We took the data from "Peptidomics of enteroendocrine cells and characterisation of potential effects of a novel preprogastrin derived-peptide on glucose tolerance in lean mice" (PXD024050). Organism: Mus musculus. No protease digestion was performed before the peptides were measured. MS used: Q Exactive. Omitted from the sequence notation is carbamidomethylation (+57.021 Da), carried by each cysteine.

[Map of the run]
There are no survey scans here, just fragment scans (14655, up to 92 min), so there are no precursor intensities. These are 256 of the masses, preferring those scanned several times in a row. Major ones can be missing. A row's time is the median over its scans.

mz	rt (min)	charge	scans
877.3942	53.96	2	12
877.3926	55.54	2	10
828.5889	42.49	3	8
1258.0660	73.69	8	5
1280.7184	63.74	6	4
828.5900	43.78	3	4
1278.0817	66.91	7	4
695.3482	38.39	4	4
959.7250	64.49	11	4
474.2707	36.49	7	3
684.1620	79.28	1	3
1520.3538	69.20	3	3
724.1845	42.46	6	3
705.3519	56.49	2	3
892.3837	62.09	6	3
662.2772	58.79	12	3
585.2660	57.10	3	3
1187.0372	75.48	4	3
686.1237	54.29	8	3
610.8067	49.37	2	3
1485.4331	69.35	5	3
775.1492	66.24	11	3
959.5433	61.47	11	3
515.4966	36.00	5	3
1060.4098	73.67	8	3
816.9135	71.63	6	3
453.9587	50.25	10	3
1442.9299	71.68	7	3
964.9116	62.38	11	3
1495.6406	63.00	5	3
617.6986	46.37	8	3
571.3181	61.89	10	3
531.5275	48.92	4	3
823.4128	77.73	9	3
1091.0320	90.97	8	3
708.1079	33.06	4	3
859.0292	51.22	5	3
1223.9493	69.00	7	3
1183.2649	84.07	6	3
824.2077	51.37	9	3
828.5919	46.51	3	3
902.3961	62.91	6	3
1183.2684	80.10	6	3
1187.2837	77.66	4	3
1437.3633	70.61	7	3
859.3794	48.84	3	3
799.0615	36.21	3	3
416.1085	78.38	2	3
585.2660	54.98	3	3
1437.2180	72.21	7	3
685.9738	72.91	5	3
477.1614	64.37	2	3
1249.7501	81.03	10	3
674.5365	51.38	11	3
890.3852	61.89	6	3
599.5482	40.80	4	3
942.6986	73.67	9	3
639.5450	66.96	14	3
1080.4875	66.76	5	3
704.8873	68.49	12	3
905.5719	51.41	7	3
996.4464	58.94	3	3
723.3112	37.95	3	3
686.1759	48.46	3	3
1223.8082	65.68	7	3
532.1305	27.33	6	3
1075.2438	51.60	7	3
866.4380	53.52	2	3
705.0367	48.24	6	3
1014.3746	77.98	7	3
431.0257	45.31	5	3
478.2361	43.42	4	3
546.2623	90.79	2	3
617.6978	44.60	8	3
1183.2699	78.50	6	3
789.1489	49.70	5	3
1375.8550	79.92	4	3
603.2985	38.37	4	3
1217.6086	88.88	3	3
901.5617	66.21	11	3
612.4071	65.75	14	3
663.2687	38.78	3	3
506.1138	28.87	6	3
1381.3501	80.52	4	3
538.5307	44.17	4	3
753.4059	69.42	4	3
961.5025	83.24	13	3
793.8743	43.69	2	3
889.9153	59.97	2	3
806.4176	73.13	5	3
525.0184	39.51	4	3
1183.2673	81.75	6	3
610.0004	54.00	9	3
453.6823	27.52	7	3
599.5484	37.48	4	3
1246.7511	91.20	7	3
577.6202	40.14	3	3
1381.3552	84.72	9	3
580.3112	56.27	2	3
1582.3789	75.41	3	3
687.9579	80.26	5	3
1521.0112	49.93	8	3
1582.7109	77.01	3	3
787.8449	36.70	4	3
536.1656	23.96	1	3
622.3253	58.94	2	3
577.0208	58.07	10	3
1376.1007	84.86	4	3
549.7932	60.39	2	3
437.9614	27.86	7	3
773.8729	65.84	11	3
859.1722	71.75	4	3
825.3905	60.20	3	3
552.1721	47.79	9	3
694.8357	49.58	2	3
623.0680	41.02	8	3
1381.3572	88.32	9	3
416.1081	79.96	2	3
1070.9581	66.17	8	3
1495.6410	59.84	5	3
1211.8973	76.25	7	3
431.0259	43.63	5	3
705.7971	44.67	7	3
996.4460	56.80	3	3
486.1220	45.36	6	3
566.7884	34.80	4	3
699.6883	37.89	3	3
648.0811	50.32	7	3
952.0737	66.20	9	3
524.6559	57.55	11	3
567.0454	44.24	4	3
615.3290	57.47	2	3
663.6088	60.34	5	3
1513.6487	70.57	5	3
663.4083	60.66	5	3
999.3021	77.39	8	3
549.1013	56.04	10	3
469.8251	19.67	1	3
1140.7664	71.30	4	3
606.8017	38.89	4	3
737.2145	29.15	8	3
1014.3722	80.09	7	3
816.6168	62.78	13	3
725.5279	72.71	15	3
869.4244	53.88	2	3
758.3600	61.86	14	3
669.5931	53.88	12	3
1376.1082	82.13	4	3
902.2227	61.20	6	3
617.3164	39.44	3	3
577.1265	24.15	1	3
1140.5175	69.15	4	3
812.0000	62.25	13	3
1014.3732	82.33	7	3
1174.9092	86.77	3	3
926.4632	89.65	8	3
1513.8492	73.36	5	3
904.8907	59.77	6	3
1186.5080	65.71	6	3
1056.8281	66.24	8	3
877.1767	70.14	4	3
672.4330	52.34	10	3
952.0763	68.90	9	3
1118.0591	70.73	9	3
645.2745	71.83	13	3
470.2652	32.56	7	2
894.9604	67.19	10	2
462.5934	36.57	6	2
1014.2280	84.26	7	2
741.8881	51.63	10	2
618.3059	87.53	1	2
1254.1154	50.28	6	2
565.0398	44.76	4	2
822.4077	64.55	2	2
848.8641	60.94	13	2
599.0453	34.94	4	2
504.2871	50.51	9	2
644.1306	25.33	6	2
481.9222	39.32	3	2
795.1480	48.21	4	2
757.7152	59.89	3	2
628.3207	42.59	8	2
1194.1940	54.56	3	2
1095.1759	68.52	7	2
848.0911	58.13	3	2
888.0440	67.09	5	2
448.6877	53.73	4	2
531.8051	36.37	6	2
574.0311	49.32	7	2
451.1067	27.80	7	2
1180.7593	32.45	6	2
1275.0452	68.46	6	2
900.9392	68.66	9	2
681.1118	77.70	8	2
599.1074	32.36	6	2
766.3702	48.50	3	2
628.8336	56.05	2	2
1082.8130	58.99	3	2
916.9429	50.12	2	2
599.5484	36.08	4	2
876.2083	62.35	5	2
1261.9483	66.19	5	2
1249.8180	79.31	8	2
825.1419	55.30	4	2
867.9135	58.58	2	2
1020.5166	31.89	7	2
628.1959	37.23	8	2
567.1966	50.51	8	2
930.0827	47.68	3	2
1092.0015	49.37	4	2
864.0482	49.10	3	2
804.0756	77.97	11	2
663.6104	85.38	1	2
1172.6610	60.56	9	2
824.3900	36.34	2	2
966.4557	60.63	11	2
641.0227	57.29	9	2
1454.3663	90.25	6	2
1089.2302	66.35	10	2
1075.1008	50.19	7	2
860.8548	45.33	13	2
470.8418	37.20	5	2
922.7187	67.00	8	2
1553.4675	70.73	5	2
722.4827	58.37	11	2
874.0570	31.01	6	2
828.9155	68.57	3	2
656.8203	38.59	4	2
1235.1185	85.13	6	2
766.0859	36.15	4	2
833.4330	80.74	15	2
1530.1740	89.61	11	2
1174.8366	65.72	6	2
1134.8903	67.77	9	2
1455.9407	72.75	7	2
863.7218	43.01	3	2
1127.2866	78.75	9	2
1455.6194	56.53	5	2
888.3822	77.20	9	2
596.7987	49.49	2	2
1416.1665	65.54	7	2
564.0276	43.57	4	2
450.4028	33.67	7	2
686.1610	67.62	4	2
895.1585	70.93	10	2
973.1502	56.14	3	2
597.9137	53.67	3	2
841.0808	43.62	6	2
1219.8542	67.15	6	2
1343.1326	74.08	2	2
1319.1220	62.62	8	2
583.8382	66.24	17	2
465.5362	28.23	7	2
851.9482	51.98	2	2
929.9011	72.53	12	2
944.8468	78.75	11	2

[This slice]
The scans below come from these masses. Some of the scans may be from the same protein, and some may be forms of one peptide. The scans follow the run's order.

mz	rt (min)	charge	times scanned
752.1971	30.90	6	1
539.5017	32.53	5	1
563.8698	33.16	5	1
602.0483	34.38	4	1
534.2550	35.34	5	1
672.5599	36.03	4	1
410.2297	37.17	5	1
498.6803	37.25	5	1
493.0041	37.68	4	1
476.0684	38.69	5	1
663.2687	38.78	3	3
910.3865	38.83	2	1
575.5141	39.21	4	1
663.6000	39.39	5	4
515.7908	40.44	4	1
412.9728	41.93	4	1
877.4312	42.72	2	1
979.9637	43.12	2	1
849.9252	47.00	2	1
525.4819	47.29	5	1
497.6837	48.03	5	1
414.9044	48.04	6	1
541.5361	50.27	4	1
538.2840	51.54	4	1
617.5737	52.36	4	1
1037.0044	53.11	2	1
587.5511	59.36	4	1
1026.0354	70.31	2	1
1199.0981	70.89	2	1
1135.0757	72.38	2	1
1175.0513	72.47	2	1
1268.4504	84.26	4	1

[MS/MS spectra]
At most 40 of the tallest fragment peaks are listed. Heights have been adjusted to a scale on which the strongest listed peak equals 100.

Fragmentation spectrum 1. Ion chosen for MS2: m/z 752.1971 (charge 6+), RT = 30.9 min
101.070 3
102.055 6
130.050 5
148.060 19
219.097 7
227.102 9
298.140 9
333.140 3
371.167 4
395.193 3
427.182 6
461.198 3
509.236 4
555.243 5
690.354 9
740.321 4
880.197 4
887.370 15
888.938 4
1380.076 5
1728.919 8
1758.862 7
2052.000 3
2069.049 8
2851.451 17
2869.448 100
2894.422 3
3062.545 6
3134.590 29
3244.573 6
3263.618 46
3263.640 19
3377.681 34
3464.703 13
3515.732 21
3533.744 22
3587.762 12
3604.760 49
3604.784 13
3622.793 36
Potential peptides: unassigned

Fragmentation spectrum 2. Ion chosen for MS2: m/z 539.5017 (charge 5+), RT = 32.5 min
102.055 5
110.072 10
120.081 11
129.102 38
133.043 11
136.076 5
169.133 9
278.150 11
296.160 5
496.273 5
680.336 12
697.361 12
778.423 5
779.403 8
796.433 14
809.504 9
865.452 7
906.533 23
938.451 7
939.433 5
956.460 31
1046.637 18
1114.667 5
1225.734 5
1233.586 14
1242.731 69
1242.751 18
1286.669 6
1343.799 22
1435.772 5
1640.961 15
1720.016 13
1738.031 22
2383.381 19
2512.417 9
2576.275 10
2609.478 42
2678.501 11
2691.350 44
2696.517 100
Potential peptides:
1. QSRVPEVCPPTVTPVSAKQKTKQK	highly likely
From: Small proline-rich protein 3 (Sprr3, O09116)
Fragment assignments: immonium E at 102.055; y(1)-18 at 129.102; immonium C(cam) at 133.043; int(PPT-18) at 278.150; int(PPT) at 296.160; int(PPTVT) at 496.273; b(6)-17 at 680.336; b(6) at 697.361; b(7)-18 at 778.423; b(7)-17 at 779.403; b(7) at 796.433; b(8)-18 at 938.451; b(8)-17 at 939.433; b(8) at 956.460; y(9) at 1046.637; y(11)-17 at 1225.734; b(11)-18 at 1233.586; y(11) at 1242.751; y(12) at 1343.799; y(15) at 1640.961; y(16)-18 at 1720.016; y(16) at 1738.031

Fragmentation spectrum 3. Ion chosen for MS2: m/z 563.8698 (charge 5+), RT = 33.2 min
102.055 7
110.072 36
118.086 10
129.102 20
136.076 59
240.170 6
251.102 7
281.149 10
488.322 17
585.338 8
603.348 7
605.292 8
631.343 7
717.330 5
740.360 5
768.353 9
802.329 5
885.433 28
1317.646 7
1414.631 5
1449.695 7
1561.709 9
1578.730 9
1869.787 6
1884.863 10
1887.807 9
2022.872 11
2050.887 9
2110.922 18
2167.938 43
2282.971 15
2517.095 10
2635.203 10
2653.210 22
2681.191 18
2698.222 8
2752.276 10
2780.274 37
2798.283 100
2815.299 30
Potential peptides:
1. KKIYDGGARTEDDEQSHPTKYDYV	highly likely
From: Claudin-18 (Cldn18, P56857)
Fragment assignments: immonium E at 102.055; immonium H at 110.072; y(1) at 118.086; b(2)(2+) at 129.102; immonium Y at 136.076; b(2)-17 at 240.170; y(2) at 281.149; int(PTKYD) at 605.292; b(5)-17 at 631.343; int(PTKYDY) at 768.353; y(7) at 885.433; b(12)-17 at 1317.646; b(13) at 1449.695; b(14)-17 at 1561.709; b(14) at 1578.730; y(18) at 2110.922; y(19) at 2167.938; y(20) at 2282.971; b(23)-17 at 2681.191; b(23) at 2698.222; precursor at 2815.299

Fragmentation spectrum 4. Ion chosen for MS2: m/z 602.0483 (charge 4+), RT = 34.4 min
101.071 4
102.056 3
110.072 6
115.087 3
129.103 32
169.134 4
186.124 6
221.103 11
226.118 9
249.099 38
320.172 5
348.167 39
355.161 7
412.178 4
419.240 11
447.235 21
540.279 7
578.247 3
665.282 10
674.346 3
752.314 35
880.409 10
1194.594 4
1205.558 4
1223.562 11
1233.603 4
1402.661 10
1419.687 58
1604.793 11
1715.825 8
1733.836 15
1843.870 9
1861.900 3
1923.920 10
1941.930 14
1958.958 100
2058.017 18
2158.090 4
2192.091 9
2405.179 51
Potential peptides:
1. [Gln->pyro-Glu]-QHVVPQEGKPVTNQKSSGRCW	almost certain
From: Bleomycin hydrolase (Blmh, Q8R016)
Fragment assignments: immonium Q at 101.071; immonium E at 102.056; immonium H at 110.072; int(GK) at 186.124; a(2) at 221.103; int(PQ) at 226.118; b(2) at 249.099; a(3) at 320.172; b(3) at 348.167; int(PQE) at 355.161; a(4) at 419.240; b(4) at 447.235; int(PQEGK) at 540.279; y(4) at 578.247; y(5) at 665.282; y(6) at 752.314; y(7) at 880.409; y(10)-18 at 1205.558; y(10) at 1223.562; y(12)-17 at 1402.661; y(12) at 1419.687; y(14) at 1604.793; y(15)-18 at 1715.825; y(15) at 1733.836; y(16)-18 at 1843.870; y(16) at 1861.900; y(17)-17 at 1941.930; y(17) at 1958.958; y(18) at 2058.017; precursor at 2405.179

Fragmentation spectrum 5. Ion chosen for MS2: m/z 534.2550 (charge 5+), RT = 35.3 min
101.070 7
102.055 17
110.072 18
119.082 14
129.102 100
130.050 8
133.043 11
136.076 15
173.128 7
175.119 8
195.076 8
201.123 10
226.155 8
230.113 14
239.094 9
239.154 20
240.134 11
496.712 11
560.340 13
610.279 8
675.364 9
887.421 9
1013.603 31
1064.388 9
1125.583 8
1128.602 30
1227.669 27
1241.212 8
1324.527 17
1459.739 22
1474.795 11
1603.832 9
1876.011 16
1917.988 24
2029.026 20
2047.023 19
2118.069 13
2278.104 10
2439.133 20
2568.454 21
Potential peptides:
1. TQCCAEADKESCLTPKLDGVKEK	highly likely
From: Albumin (Alb, P07724)
Fragment assignments: immonium Q at 101.070; immonium E at 102.055; y(1)-18 at 129.102; immonium C(cam) at 133.043; b(2) at 230.113; y(5) at 560.340; y(6) at 675.364; y(9) at 1013.603; y(13) at 1474.795; y(14) at 1603.832; y(17) at 1917.988; y(18)-18 at 2029.026; y(18) at 2047.023; y(19) at 2118.069; y(20) at 2278.104

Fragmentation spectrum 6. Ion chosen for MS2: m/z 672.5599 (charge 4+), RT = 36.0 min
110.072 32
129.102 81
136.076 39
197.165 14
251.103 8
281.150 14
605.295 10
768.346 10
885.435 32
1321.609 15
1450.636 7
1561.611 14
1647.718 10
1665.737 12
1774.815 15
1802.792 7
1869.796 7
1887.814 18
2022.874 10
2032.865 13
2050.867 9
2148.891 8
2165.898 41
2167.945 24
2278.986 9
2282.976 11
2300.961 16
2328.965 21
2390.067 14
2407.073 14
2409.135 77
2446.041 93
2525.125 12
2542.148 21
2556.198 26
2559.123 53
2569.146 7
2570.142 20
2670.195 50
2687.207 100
Relative to scan 3, the neutral mass is about 128.10 Da lighter. Shared peaks include scan 3's y(2), y(7), y(19) and y(20). Shifted by that mass: that scan's b(13) to 1321.609 (b(12) here), b(14) to 1450.636 (b(13) here), b(23) to 2570.142 (b(22) here).
Potential peptides:
1. KIYDGGARTEDDEQSHPTKYDYV	highly likely
From: Claudin-18 (Cldn18, P56857)
Fragment assignments: immonium H at 110.072; immonium Y at 136.076; y(2) at 281.150; int(PTKYD) at 605.295; y(7) at 885.435; b(12) at 1321.609; b(13) at 1450.636; b(15)-18 at 1647.718; b(15) at 1665.737; b(16) at 1802.792; y(19) at 2167.945; y(20) at 2282.976; b(21)-17 at 2390.067; b(21) at 2407.073; y(21) at 2446.041; a(22) at 2542.148; y(22) at 2559.123; b(22) at 2570.142; precursor at 2687.207

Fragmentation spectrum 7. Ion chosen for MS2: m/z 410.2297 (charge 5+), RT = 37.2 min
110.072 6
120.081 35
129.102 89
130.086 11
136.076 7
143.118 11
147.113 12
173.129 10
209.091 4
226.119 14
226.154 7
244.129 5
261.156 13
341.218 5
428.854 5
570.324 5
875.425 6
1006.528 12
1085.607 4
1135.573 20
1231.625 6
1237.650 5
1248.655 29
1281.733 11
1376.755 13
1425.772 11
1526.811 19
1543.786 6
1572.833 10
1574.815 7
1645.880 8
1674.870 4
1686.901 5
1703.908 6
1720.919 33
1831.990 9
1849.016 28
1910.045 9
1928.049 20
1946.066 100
Potential peptides:
1. TPKGSSLKIEERAEFLNK	almost certain
From: Caldesmon 1 (Cald1, E9QA15)
Fragment assignments: immonium F at 120.081; y(1)-18 at 129.102; y(1)-17 at 130.086; y(1) at 147.113; int(PK) at 226.154; y(2)-17 at 244.129; y(2) at 261.156; int(PKGSSL) at 570.324; y(8) at 1006.528; y(9) at 1135.573; y(10)-17 at 1231.625; y(10) at 1248.655; y(11) at 1376.755; b(14) at 1526.811; y(14)-18 at 1645.880; y(15)-17 at 1703.908; y(15) at 1720.919; y(16)-17 at 1831.990; y(16) at 1849.016; y(17)-18 at 1928.049; y(17) at 1946.066

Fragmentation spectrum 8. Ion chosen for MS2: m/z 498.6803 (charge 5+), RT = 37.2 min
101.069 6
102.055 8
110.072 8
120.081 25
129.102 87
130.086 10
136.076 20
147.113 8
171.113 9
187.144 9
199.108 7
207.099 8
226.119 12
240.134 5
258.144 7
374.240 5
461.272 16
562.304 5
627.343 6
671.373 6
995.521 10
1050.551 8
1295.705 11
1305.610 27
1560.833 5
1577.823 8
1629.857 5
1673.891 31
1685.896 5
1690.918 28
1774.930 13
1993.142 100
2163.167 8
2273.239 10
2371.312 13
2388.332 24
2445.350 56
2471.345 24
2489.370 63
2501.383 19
Relative to scan 7, the neutral mass is about 442.25 Da heavier. Shared peaks include that scan's y(1). Shifted by that mass: that scan's y(9) to 1577.823 (y(13) here), y(10) to 1690.918 (y(14) here), y(15) to 2163.167 (y(19) here), y(17) to 2388.332 (y(21) here).
Potential peptides:
1. TPKGSSLKIEERAEFLNKSVQK	highly likely
From: Caldesmon 1 (Cald1, E9QA15)
Fragment assignments: immonium E at 102.055; immonium F at 120.081; y(1)-18 at 129.102; y(1)-17 at 130.086; y(1) at 147.113; a(2) at 171.113; b(2) at 199.108; y(2)-17 at 258.144; y(3) at 374.240; y(4) at 461.272; b(7) at 671.373; y(13) at 1577.823; b(15) at 1673.891; y(14) at 1690.918; y(19) at 2163.167; y(20)-18 at 2273.239; y(21)-17 at 2371.312; y(21) at 2388.332; precursor at 2489.370

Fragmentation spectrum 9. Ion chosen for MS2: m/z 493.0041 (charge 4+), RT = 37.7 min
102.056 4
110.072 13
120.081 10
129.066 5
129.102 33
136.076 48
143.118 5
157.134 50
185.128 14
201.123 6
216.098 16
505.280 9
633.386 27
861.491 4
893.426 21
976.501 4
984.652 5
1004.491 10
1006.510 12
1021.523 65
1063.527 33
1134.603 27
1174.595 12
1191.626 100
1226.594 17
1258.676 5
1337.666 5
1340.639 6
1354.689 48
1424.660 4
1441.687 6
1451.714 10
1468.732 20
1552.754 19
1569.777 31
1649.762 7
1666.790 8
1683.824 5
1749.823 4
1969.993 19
Potential peptides:
1. AITNTNYGICLDSRRSK	almost certain
From: Colipase (Clps, Q9CQC2)
Fragment assignments: y(1)-18 at 129.102; immonium Y at 136.076; a(2) at 157.134; b(2) at 185.128; int(TN) at 216.098; y(7) at 861.491; y(8)-17 at 1004.491; y(8) at 1021.523; y(9) at 1134.603; y(10)-17 at 1174.595; y(10) at 1191.626; y(11)-17 at 1337.666; y(11) at 1354.689; y(12)-17 at 1451.714; y(12) at 1468.732; y(13)-17 at 1552.754; y(13) at 1569.777; y(14)-17 at 1666.790; y(14) at 1683.824

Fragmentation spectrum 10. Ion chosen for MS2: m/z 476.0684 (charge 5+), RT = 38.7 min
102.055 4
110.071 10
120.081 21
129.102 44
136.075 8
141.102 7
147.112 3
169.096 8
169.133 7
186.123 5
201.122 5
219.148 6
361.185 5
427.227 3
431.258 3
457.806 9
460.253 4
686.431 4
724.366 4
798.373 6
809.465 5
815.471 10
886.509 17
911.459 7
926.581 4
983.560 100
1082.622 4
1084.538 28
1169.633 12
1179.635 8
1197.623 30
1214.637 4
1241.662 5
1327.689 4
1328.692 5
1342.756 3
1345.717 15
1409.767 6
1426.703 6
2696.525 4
Potential peptides:
1. ASKPMKPAASDLPVPAEGVRNIK	highly likely
From: Caldesmon 1 (Cald1, E9QA15)
Fragment assignments: immonium E at 102.055; y(1)-18 at 129.102; int(PA-28) at 141.102; y(1) at 147.112; int(PA) at 169.096; y(6) at 686.431; y(7) at 815.471; y(8) at 886.509; y(9) at 983.560; y(10) at 1082.622; b(11) at 1084.538; a(12) at 1169.633; b(12) at 1197.623

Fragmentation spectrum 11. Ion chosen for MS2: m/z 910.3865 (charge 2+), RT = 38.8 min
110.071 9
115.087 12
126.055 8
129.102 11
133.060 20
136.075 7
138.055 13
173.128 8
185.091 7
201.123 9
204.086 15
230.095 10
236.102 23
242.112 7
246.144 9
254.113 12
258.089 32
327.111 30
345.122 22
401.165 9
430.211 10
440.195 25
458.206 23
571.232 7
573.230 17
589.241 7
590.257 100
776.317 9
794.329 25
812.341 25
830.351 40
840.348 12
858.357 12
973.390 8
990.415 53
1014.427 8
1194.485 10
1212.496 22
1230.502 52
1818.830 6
Potential peptides:
1. GPSPSSTSEPSSEPCSIN	highly likely
From: Small proline-rich protein 3 (Sprr3, O09116)
Fragment assignments: y(1) at 133.060; int(SI-28) at 173.128; int(PS) at 185.091; int(SI) at 201.123; int(PC-28) at 230.095; b(3) at 242.112; y(2) at 246.144; int(PC) at 258.089; int(PCS-18) at 327.111; int(PCS) at 345.122; int(SEPS) at 401.165; int(PCSI) at 458.206; y(5)-17 at 573.230; int(PSSTSE) at 589.241; y(5) at 590.257; b(9)-18 at 812.341; b(9) at 830.351; y(9)-17 at 973.390; y(9) at 990.415; b(11) at 1014.427; b(13)-18 at 1212.496; b(13) at 1230.502

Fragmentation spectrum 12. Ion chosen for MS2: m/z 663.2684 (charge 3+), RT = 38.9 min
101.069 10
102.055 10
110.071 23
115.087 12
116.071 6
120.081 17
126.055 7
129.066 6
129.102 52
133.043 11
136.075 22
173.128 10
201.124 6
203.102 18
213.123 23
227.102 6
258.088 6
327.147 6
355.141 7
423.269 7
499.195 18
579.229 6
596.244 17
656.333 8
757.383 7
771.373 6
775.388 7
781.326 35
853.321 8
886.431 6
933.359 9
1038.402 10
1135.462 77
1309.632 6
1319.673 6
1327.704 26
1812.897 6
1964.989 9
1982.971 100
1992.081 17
Potential peptides:
1. CSGPPPPCPPCPPSCHPS	highly likely
From: Ig-like domain-containing protein (Q9DCD9)
Fragment assignments: immonium H at 110.071; a(1) at 133.043; y(2) at 203.102; int(PPC) at 355.141; b(5) at 499.195; int(PPSCH) at 579.229; b(6) at 596.244; y(7) at 781.326; b(8) at 853.321; y(9) at 1038.402; y(10) at 1135.462

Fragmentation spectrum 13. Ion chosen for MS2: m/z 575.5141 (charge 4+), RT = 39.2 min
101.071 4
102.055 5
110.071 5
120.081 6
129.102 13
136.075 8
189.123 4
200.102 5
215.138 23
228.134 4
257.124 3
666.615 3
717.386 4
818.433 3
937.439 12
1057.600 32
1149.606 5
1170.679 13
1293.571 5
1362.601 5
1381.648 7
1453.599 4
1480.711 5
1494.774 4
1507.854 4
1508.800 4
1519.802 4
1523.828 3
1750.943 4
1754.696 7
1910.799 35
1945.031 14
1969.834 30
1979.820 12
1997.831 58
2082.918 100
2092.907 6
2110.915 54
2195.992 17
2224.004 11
Potential peptides:
1. YRCPCERGLTCEGDRSIIG	highly likely
From: Colipase (Clps, Q9CQC2)
Fragment assignments: immonium E at 102.055; immonium Y at 136.075; y(2) at 189.123; b(16)(3+) at 666.615; y(7) at 717.386; b(10) at 1293.571; b(11) at 1453.599; b(14) at 1754.696; b(15) at 1910.799; a(16) at 1969.834; b(16)-18 at 1979.820; b(16) at 1997.831; a(17) at 2082.918; b(17)-18 at 2092.907; b(17) at 2110.915; a(18) at 2195.992; b(18) at 2224.004

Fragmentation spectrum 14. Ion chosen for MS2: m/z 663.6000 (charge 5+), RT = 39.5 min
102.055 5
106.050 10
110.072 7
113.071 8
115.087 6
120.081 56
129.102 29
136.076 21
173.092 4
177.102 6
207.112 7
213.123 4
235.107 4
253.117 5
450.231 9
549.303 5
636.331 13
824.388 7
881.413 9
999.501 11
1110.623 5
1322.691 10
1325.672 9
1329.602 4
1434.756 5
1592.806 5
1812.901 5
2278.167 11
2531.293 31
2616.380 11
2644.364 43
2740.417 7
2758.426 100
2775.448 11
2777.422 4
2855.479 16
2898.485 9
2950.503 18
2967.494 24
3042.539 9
Potential peptides: unknown

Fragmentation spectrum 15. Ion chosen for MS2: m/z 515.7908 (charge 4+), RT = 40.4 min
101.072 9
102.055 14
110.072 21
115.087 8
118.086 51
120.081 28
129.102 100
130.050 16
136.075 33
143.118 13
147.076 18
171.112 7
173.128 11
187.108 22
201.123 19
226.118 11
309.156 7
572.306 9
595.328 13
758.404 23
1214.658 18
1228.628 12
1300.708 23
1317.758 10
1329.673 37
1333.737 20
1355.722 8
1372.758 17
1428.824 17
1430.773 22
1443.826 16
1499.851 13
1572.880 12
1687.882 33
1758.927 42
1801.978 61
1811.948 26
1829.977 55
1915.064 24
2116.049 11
Potential peptides:
1. SGKKLEDGPKFLKSGDAAIV	highly likely
From: Elongation factor 1-alpha 1 (Eef1a1, P10126)
Fragment assignments: immonium E at 102.055; y(1) at 118.086; immonium F at 120.081; b(7) at 758.404; b(12) at 1300.708; b(13) at 1428.824; b(15) at 1572.880; b(16) at 1687.882; b(17) at 1758.927; a(18) at 1801.978; b(18)-18 at 1811.948; b(18) at 1829.977

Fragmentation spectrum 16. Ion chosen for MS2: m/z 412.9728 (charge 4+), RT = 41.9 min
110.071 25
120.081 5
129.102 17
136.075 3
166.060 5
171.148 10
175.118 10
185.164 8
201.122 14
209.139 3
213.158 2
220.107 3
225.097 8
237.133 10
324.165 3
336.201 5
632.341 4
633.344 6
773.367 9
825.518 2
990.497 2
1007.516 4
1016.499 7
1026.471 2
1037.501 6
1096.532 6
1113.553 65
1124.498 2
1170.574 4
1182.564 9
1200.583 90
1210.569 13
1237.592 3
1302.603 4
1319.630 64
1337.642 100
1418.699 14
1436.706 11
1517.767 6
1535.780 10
Potential peptides:
1. IVVHSPSRPWWER	almost certain
From: Alpha-amylase 1 (Amy1, P00687)
Fragment assignments: immonium H at 110.071; y(1) at 175.118; a(2) at 185.164; int(VH-28) at 209.139; b(2) at 213.158; int(HS) at 225.097; int(VH) at 237.133; int(VHS) at 324.165; int(VVH) at 336.201; y(5) at 773.367; y(7) at 1016.499; y(8)-17 at 1096.532; y(8) at 1113.553; y(9)-18 at 1182.564; y(9) at 1200.583; y(10)-18 at 1319.630; y(10) at 1337.642; y(11)-18 at 1418.699; y(11) at 1436.706; y(12)-18 at 1517.767; y(12) at 1535.780

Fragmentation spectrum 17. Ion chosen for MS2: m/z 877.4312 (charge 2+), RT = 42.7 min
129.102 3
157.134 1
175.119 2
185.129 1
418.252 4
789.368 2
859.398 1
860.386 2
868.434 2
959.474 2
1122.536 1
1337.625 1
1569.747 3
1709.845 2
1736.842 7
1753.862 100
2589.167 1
Potential peptides:
1. AITNTNYGICLDSRR	about even
From: Colipase (Clps, Q9CQC2), if the peptide is right
Fragment assignments: a(2) at 157.134; y(1) at 175.119; b(2) at 185.129; y(3) at 418.252; y(6)-17 at 789.368; precursor-18(2+) at 868.434; y(8)-17 at 959.474; y(9)-17 at 1122.536; y(11)-17 at 1337.625; y(13) at 1569.747; precursor at 1753.862

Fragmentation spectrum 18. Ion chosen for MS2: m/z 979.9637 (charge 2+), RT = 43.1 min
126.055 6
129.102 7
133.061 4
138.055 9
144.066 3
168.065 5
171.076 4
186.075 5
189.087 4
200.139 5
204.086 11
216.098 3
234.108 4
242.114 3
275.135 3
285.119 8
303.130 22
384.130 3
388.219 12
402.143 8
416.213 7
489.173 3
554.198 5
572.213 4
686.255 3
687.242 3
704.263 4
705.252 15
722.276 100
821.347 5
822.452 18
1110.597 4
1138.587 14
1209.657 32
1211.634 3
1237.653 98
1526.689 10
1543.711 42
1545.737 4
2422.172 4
Potential peptides:
1. STNIPGPDRTVVPGSCSTN	highly likely
From: Small proline-rich protein 3 (Sprr3, O09116)
Fragment assignments: y(1) at 133.061; b(2)-18 at 171.076; b(2) at 189.087; y(2)-18 at 216.098; y(2) at 234.108; int(PGS) at 242.114; a(3) at 275.135; b(3)-18 at 285.119; b(3) at 303.130; a(4) at 388.219; int(PGSC) at 402.143; b(4) at 416.213; int(PGSCS) at 489.173; y(7)-18 at 704.263; y(7)-17 at 705.252; y(7) at 722.276; y(8) at 821.347; a(11) at 1110.597; b(11) at 1138.587; a(12) at 1209.657; b(12) at 1237.653; y(15)-17 at 1526.689; y(15) at 1543.711

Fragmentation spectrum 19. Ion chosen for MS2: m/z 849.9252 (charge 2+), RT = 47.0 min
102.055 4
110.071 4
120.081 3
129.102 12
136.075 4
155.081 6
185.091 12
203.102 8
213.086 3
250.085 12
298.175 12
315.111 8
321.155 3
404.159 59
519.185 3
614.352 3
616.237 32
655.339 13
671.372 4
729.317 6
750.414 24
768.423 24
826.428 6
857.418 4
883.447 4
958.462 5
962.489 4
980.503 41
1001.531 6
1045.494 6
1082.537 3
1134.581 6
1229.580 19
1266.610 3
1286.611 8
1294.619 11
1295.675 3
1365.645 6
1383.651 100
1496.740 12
Potential peptides:
1. TTIPGPSSTKIPDPGCA	almost certain
From: Small proline-rich protein 3 (Sprr3, O09116)
Fragment assignments: int(PG) at 155.081; b(2)-18 at 185.091; b(2) at 203.102; int(PD) at 213.086; y(2) at 250.085; b(3)-18 at 298.175; int(PGC) at 315.111; y(4) at 404.159; y(5) at 519.185; int(PSSTKI) at 614.352; y(6) at 616.237; y(7) at 729.317; y(8) at 857.418; y(9) at 958.462; y(10) at 1045.494; y(12) at 1229.580; y(13) at 1286.611; b(13) at 1295.675; y(14)-18 at 1365.645; y(14) at 1383.651; y(15) at 1496.740

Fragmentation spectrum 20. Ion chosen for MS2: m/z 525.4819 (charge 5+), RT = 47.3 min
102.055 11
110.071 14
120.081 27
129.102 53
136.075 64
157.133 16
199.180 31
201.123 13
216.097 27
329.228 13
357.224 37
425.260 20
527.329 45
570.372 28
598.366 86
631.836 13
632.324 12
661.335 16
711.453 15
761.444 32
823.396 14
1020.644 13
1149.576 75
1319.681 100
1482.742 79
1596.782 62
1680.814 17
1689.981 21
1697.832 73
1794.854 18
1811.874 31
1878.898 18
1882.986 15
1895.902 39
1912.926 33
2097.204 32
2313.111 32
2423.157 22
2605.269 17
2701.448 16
Potential peptides:
1. RSIIGAITNTNYGICLDSRRSKQ	almost certain
From: Colipase (Clps, Q9CQC2)
Fragment assignments: immonium Y at 136.075; int(SI) at 201.123; int(TN) at 216.097; a(3) at 329.228; b(3) at 357.224; b(5) at 527.329; a(6) at 570.372; b(6) at 598.366; y(10)(2+) at 631.836; b(7) at 711.453; y(9) at 1149.576; y(11) at 1319.681; y(12) at 1482.742; y(13) at 1596.782; y(14)-17 at 1680.814; y(14) at 1697.832; y(15)-17 at 1794.854; y(15) at 1811.874; y(16)-17 at 1895.902; y(16) at 1912.926

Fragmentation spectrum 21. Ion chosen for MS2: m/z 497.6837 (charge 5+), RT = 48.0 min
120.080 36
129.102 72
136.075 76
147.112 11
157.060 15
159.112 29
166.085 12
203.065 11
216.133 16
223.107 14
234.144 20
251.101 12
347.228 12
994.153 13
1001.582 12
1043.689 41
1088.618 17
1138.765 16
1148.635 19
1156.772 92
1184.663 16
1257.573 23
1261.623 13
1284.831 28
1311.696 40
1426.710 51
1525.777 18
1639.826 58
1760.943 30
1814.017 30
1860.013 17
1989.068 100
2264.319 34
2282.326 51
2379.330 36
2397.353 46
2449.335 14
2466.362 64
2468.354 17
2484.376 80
Potential peptides:
1. SDNQRLKDENGALIRVISKLSK	highly likely
From: Protein phosphatase 1 regulatory subunit 12B (Ppp1r12b, Q8BG95)
Fragment assignments: y(1)-18 at 129.102; y(1) at 147.112; y(4)(3+) at 159.112; b(2) at 203.065; y(2)-18 at 216.133; y(2) at 234.144; y(3) at 347.228; y(9) at 1043.689; y(10)-18 at 1138.765; y(10) at 1156.772; b(11) at 1257.573; y(12) at 1284.831; y(20)-18 at 2264.319; y(20) at 2282.326; y(21)-18 at 2379.330; y(21) at 2397.353; precursor at 2484.376

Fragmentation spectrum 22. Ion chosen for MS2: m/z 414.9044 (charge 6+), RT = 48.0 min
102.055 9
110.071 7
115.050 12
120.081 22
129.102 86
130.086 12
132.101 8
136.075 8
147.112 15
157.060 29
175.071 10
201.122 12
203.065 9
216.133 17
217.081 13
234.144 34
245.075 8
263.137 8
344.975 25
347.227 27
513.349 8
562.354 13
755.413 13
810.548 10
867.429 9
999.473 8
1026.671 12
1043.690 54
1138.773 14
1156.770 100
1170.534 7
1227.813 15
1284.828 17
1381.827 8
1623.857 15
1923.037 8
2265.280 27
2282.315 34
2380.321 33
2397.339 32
The same neutral mass as scan 21, in a different charge state and at about the same time. The peaks in common include that scan's y(1), y(2), y(3), y(9), y(10), y(12), y(20) and y(21).
Potential peptides:
1. SDNQRLKDENGALIRVISKLSK	highly likely
From: Protein phosphatase 1 regulatory subunit 12B (Ppp1r12b, Q8BG95)
Fragment assignments: immonium E at 102.055; y(1)-18 at 129.102; y(1)-17 at 130.086; y(1) at 147.112; a(2) at 175.071; int(IS) at 201.122; b(2) at 203.065; y(2)-18 at 216.133; int(DE-28) at 217.081; y(2) at 234.144; int(DE) at 245.075; y(3) at 347.227; y(5) at 562.354; y(9)-17 at 1026.671; y(9) at 1043.690; y(10) at 1156.770; y(11) at 1227.813; y(12) at 1284.828; b(17) at 1923.037; y(20)-17 at 2265.280; y(20) at 2282.315; y(21)-17 at 2380.321; y(21) at 2397.339

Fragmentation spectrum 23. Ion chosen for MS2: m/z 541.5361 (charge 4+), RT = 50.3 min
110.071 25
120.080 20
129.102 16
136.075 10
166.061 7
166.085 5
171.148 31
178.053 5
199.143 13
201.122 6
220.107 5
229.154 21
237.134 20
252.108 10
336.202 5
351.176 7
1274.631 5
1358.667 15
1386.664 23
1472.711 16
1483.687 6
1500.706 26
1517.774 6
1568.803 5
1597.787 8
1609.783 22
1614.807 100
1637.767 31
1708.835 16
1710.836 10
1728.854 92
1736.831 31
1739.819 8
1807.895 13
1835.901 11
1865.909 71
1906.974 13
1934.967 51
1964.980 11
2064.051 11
Potential peptides:
1. VVVHNPSRPWWERYQPI	almost certain
From: Pancreatic alpha-amylase 2a5 (Amy2a5, P00688)
Fragment assignments: immonium H at 110.071; immonium Y at 136.075; a(2) at 171.148; b(2) at 199.143; y(2) at 229.154; int(VH) at 237.134; int(HN) at 252.108; int(VVH) at 336.202; int(VHN) at 351.176; y(9) at 1274.631; y(12)-17 at 1597.787; y(12) at 1614.807; y(13)-18 at 1710.836; y(13) at 1728.854; y(14) at 1865.909; a(15) at 1906.974; b(15) at 1934.967; y(15) at 1964.980; y(16) at 2064.051

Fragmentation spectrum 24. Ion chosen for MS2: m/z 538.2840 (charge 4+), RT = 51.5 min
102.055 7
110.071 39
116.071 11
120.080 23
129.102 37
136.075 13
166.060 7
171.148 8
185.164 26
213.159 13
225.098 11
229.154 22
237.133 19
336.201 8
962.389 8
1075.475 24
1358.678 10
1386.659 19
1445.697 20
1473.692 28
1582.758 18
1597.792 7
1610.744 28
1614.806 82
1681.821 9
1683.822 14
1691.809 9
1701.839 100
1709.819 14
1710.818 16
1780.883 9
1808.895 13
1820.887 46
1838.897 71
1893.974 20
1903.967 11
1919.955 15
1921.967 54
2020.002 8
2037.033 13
Relative to scan 16, this peptide measures about 501.24 Da heavier. Recurring here: that scan's b(2). Moved by the same mass: scan 16's y(8) to 1614.806 (y(12) here), y(9) to 1701.839 (y(13) here), y(10) to 1838.897 (y(14) here), y(12) to 2037.033 (y(16) here).
Potential peptides:
1. IVVHSPSRPWWERYQPI	highly likely
From: Alpha-amylase 1 (Amy1, P00687)
Fragment assignments: immonium E at 102.055; immonium H at 110.071; immonium Y at 136.075; a(2) at 185.164; b(2) at 213.159; int(HS) at 225.098; y(2) at 229.154; int(VH) at 237.133; int(VVH) at 336.201; y(12)-17 at 1597.792; y(12) at 1614.806; y(13)-18 at 1683.822; y(13) at 1701.839; y(14)-18 at 1820.887; y(14) at 1838.897; a(15) at 1893.974; b(15)-18 at 1903.967; y(15)-18 at 1919.955; b(15) at 1921.967; y(16)-17 at 2020.002; y(16) at 2037.033

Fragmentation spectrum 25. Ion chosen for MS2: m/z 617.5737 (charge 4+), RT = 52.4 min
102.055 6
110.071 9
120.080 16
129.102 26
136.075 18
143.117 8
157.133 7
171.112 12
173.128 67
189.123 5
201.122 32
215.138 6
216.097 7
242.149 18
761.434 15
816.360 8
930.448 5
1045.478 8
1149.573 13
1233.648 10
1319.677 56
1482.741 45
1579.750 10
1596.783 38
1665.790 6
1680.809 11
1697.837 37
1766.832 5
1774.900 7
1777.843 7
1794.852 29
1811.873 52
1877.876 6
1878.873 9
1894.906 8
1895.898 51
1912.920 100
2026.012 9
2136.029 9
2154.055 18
Against scan 20, this peptide measures about 156.11 Da lighter. Shared peaks include scan 20's y(9), y(11), y(12), y(13), y(14), y(15) and y(16). Moved by the same mass: that scan's b(3) to 201.122 (b(2) here).
Potential peptides:
1. SIIGAITNTNYGICLDSRRSKQ	almost certain
From: Colipase (Clps, Q9CQC2)
Fragment assignments: immonium Y at 136.075; int(IG-28) at 143.117; int(IG) at 171.112; a(2) at 173.128; b(2) at 201.122; int(IT) at 215.138; int(TN) at 216.097; int(IGA) at 242.149; y(6) at 761.434; y(9) at 1149.573; y(11) at 1319.677; y(12) at 1482.741; y(13)-17 at 1579.750; y(13) at 1596.783; y(14)-17 at 1680.809; y(14) at 1697.837; y(15)-17 at 1794.852; y(15) at 1811.873; y(16)-18 at 1894.906; y(16)-17 at 1895.898; y(16) at 1912.920; y(17) at 2026.012; y(19) at 2154.055

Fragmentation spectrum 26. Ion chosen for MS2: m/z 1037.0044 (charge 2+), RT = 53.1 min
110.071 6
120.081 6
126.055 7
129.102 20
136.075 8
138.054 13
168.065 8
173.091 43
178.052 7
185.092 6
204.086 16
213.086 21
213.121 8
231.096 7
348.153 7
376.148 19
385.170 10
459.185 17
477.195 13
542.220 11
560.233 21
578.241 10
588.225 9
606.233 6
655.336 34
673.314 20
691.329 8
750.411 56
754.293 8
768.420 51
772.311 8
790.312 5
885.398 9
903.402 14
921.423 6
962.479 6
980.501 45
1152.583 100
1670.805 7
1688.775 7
Potential peptides:
1. TEPDYTTIPGPSSTKIPDPG	highly likely
From: Small proline-rich protein 3 (Sprr3, O09116)
Fragment assignments: immonium Y at 136.075; y(2) at 173.091; int(PS) at 185.092; b(2)-18 at 213.086; b(2) at 231.096; int(PDY) at 376.148; y(4) at 385.170; int(PDYT) at 477.195; a(5) at 578.241; b(5)-18 at 588.225; b(5) at 606.233; int(PDYTTI) at 691.329; b(8)-18 at 903.402; b(8) at 921.423; y(10)-18 at 980.501; y(12) at 1152.583; b(16)-18 at 1670.805

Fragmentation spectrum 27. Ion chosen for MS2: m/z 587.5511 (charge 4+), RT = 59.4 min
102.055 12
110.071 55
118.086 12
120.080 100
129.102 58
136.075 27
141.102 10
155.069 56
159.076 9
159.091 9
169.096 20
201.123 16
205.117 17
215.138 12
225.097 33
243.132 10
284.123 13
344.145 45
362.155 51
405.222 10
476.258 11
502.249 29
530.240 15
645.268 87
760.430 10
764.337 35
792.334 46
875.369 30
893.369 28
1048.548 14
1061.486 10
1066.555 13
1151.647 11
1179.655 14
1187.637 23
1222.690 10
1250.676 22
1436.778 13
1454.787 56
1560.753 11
Potential peptides:
1. SHHPADFTPAVHASLDKFLASV	about even
2. SHHPADFTPAVHASLDKFIASV	about even
Leucine and isoleucine cannot be told apart here.
From: Hemoglobin subunit alpha (Hba, P01942) (or a close relative)
Fragment assignments for the leading candidate: immonium H at 110.071; y(1) at 118.086; immonium F at 120.080; int(PA-28) at 141.102; int(AS) at 159.076; int(PA) at 169.096; int(SL) at 201.123; y(2) at 205.117; b(2) at 225.097; int(PAD) at 284.123; b(3)-18 at 344.145; b(3) at 362.155; int(PAVH) at 405.222; int(PAVHA) at 476.258; a(5) at 502.249; b(5) at 530.240; b(6) at 645.268; b(7) at 792.334; b(8)-18 at 875.369; b(8) at 893.369; b(10) at 1061.486; y(11) at 1187.637; y(14)-18 at 1436.778; y(14) at 1454.787

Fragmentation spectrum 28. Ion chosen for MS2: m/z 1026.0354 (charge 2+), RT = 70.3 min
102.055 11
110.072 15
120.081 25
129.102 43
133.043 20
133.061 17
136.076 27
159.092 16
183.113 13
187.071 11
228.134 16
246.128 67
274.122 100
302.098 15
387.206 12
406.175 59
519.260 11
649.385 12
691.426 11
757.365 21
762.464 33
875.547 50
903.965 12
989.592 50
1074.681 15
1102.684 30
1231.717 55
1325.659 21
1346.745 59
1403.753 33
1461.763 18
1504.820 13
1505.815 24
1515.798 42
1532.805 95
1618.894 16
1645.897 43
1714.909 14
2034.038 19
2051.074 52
Potential peptides:
1. APGPRGLIINLEDGEICLN	almost certain
From: Colipase (Clps, Q9CQC2)
Fragment assignments: immonium E at 102.055; immonium C(cam) at 133.043; y(1) at 133.061; int(GE) at 187.071; y(2)-18 at 228.134; int(IC-28) at 246.128; int(IC) at 274.122; int(EDG) at 302.098; int(ICL) at 387.206; y(3) at 406.175; y(4) at 519.260; b(7) at 649.385; b(8) at 762.464; b(9) at 875.547; b(10) at 989.592; a(11) at 1074.681; b(11) at 1102.684; b(12) at 1231.717; b(13) at 1346.745; b(14) at 1403.753; a(15) at 1504.820; b(15) at 1532.805; b(16) at 1645.897; precursor at 2051.074

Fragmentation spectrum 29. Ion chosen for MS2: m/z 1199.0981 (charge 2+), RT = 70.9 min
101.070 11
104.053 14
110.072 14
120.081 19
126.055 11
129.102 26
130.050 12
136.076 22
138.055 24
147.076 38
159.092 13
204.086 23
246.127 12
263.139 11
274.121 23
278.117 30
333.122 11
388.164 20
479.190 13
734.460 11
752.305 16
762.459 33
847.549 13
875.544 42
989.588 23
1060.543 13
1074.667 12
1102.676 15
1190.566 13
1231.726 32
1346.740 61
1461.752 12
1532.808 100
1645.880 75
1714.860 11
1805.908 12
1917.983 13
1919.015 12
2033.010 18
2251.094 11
Relative to scan 28, this peptide measures about 346.13 Da heavier. Shared peaks include that scan's b(8), b(9), b(10), b(11), b(12), b(13), b(15) and b(16). Shifted by that mass: that scan's y(1) to 479.190 (y(4) here), y(3) to 752.305 (y(6) here).
Potential peptides:
1. APGPRGLIINLEDGEICLNSMQ	almost certain
From: Colipase (Clps, Q9CQC2)
Fragment assignments: immonium Q at 101.070; immonium M at 104.053; y(1)-17 at 130.050; y(1) at 147.076; int(IC-28) at 246.127; int(IC) at 274.121; y(2) at 278.117; int(NSM) at 333.122; int(CLN) at 388.164; y(4) at 479.190; y(6) at 752.305; b(8) at 762.459; a(9) at 847.549; b(9) at 875.544; b(10) at 989.588; b(20)(2+) at 1060.543; b(11) at 1102.676; precursor-17(2+) at 1190.566; b(12) at 1231.726; b(13) at 1346.740; b(15) at 1532.808; b(16) at 1645.880; b(17) at 1805.908; b(18) at 1919.015; b(19) at 2033.010; b(21) at 2251.094

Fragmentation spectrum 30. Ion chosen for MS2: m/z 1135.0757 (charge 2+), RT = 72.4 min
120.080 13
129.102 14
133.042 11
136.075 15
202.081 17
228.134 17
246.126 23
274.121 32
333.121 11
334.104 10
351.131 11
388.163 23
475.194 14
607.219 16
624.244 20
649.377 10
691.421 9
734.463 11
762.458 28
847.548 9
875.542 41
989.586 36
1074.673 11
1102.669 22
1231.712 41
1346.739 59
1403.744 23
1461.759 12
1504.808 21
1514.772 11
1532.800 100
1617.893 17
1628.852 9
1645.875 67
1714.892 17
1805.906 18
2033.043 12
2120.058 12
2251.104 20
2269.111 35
Against scan 29, this peptide measures about 128.04 Da lighter. The peaks in common include scan 29's b(10), b(11), b(12), b(13), b(15), b(16), b(17) and b(19).
Potential peptides:
1. APGPRGLIINLEDGEICLNSM	highly likely
From: Colipase (Clps, Q9CQC2)
Fragment assignments: immonium C(cam) at 133.042; int(NS) at 202.081; int(IN) at 228.134; int(IC-28) at 246.126; int(IC) at 274.121; y(3)-18 at 333.121; y(3)-17 at 334.104; y(3) at 351.131; int(CLN) at 388.163; int(CLNS) at 475.194; y(5)-17 at 607.219; y(5) at 624.244; b(7) at 649.377; a(8) at 734.463; b(8) at 762.458; a(9) at 847.548; b(9) at 875.542; b(10) at 989.586; a(11) at 1074.673; b(11) at 1102.669; b(12) at 1231.712; b(13) at 1346.739; b(14) at 1403.744; a(15) at 1504.808; b(15)-18 at 1514.772; b(15) at 1532.800; a(16) at 1617.893; b(16)-17 at 1628.852; b(16) at 1645.875; b(17) at 1805.906; b(19) at 2033.043; b(20) at 2120.058; precursor at 2269.111

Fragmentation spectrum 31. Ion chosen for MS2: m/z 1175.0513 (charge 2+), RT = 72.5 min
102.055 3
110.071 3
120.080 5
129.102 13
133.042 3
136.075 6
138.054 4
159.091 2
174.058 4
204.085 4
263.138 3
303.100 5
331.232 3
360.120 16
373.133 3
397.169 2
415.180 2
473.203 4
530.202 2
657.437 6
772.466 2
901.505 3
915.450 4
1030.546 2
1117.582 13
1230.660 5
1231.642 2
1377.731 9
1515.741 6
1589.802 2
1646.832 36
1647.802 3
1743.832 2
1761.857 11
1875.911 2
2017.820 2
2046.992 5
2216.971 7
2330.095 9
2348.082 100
Potential peptides:
1. [Acetyl]-MEGLDDGPDFLSEEDRGLKAI	almost certain
From: Sorting nexin-6 (Snx6, Q6P8X1)
Fragment assignments: immonium E at 102.055; immonium F at 120.080; b(1) at 174.058; b(2) at 303.100; y(3) at 331.232; b(3) at 360.120; int(EGLD) at 415.180; b(4) at 473.203; y(6) at 657.437; y(7) at 772.466; y(8) at 901.505; y(9) at 1030.546; y(10) at 1117.582; y(11) at 1230.660; y(12) at 1377.731; y(14) at 1589.802; y(15) at 1646.832; y(16)-18 at 1743.832; y(16) at 1761.857; y(19) at 2046.992

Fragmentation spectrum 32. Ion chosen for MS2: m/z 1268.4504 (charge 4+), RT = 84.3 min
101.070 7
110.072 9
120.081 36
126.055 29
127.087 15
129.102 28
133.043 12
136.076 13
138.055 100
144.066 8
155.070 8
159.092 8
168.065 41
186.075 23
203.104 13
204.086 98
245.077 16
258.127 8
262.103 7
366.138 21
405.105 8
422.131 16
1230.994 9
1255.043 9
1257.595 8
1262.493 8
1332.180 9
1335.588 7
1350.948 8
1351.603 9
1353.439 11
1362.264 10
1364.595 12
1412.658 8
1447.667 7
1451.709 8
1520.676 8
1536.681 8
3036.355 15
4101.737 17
Potential peptides: none found

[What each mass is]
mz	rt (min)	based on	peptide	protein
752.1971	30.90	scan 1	unassigned	-
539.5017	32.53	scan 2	QSRVPEVCPPTVTPVSAKQKTKQK	Sprr3
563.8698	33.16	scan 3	KKIYDGGARTEDDEQSHPTKYDYV	Cldn18
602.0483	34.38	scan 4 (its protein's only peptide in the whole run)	[Gln->pyro-Glu]-QHVVPQEGKPVTNQKSSGRCW	Blmh (rests on one peptide)
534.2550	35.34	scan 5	TQCCAEADKESCLTPKLDGVKEK	Alb
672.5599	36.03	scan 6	KIYDGGARTEDDEQSHPTKYDYV	Cldn18
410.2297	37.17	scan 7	TPKGSSLKIEERAEFLNK	Cald1
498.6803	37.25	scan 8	TPKGSSLKIEERAEFLNKSVQK	Cald1
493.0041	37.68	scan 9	AITNTNYGICLDSRRSK	Clps
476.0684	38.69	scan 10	ASKPMKPAASDLPVPAEGVRNIK	Cald1
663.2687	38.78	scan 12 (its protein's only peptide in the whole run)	CSGPPPPCPPCPPSCHPS	Ig-like domain-containing protein (Q9DCD9) (rests on one peptide)
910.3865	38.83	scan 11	GPSPSSTSEPSSEPCSIN	Sprr3
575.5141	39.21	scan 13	YRCPCERGLTCEGDRSIIG	Clps
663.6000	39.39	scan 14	unassigned	-
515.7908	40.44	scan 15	SGKKLEDGPKFLKSGDAAIV	Eef1a1
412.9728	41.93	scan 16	IVVHSPSRPWWER	Amy1
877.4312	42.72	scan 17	AITNTNYGICLDSRR (uncertain)	Clps, if the peptide is right
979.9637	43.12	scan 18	STNIPGPDRTVVPGSCSTN	Sprr3
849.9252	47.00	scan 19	TTIPGPSSTKIPDPGCA	Sprr3
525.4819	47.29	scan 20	RSIIGAITNTNYGICLDSRRSKQ	Clps
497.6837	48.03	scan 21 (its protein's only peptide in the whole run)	SDNQRLKDENGALIRVISKLSK	Ppp1r12b (rests on one peptide)
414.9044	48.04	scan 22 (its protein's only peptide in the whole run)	SDNQRLKDENGALIRVISKLSK	Ppp1r12b (rests on one peptide)
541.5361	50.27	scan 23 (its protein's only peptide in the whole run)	VVVHNPSRPWWERYQPI	Amy2a5 (rests on one peptide)
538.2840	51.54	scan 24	IVVHSPSRPWWERYQPI	Amy1
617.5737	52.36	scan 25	SIIGAITNTNYGICLDSRRSKQ	Clps
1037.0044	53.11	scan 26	TEPDYTTIPGPSSTKIPDPG	Sprr3
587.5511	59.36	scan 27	SHHPADFTPAVHASLDKFLASV (I or L uncertain)	Hba (or a close relative)
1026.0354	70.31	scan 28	APGPRGLIINLEDGEICLN	Clps
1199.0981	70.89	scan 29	APGPRGLIINLEDGEICLNSMQ	Clps
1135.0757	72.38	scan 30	APGPRGLIINLEDGEICLNSM	Clps
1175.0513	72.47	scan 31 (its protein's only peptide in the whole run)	[Acetyl]-MEGLDDGPDFLSEEDRGLKAI	Snx6 (rests on one peptide)
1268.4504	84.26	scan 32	unassigned	-

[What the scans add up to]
- Scans 2, 11, 18, 19 and 26: 5 peptides of Small proline-rich protein 3 (Sprr3, O09116). These scans cover residues 115-133, 135-156, 160-177 and 215-238 of its 238 residues.
- Scans 3 and 6: 2 peptides of Claudin-18 (Cldn18, P56857). These scans cover residues 241-264 of its 264 residues.
- Scans 7, 8 and 10: 3 peptides of Caldesmon 1 (Cald1, E9QA15). These scans cover residues 614-635 and 666-688 of its 768 residues.
- Scans 9, 13, 20, 25, 28, 29 and 30: 7 peptides of Colipase (Clps, Q9CQC2). These scans cover residues 19-40 and 77-113 of its 113 residues. Scan 17 may belong here too.
- Scans 16 and 24: 2 peptides of Alpha-amylase 1 (Amy1, P00687). These scans cover residues 64-80 of its 511 residues.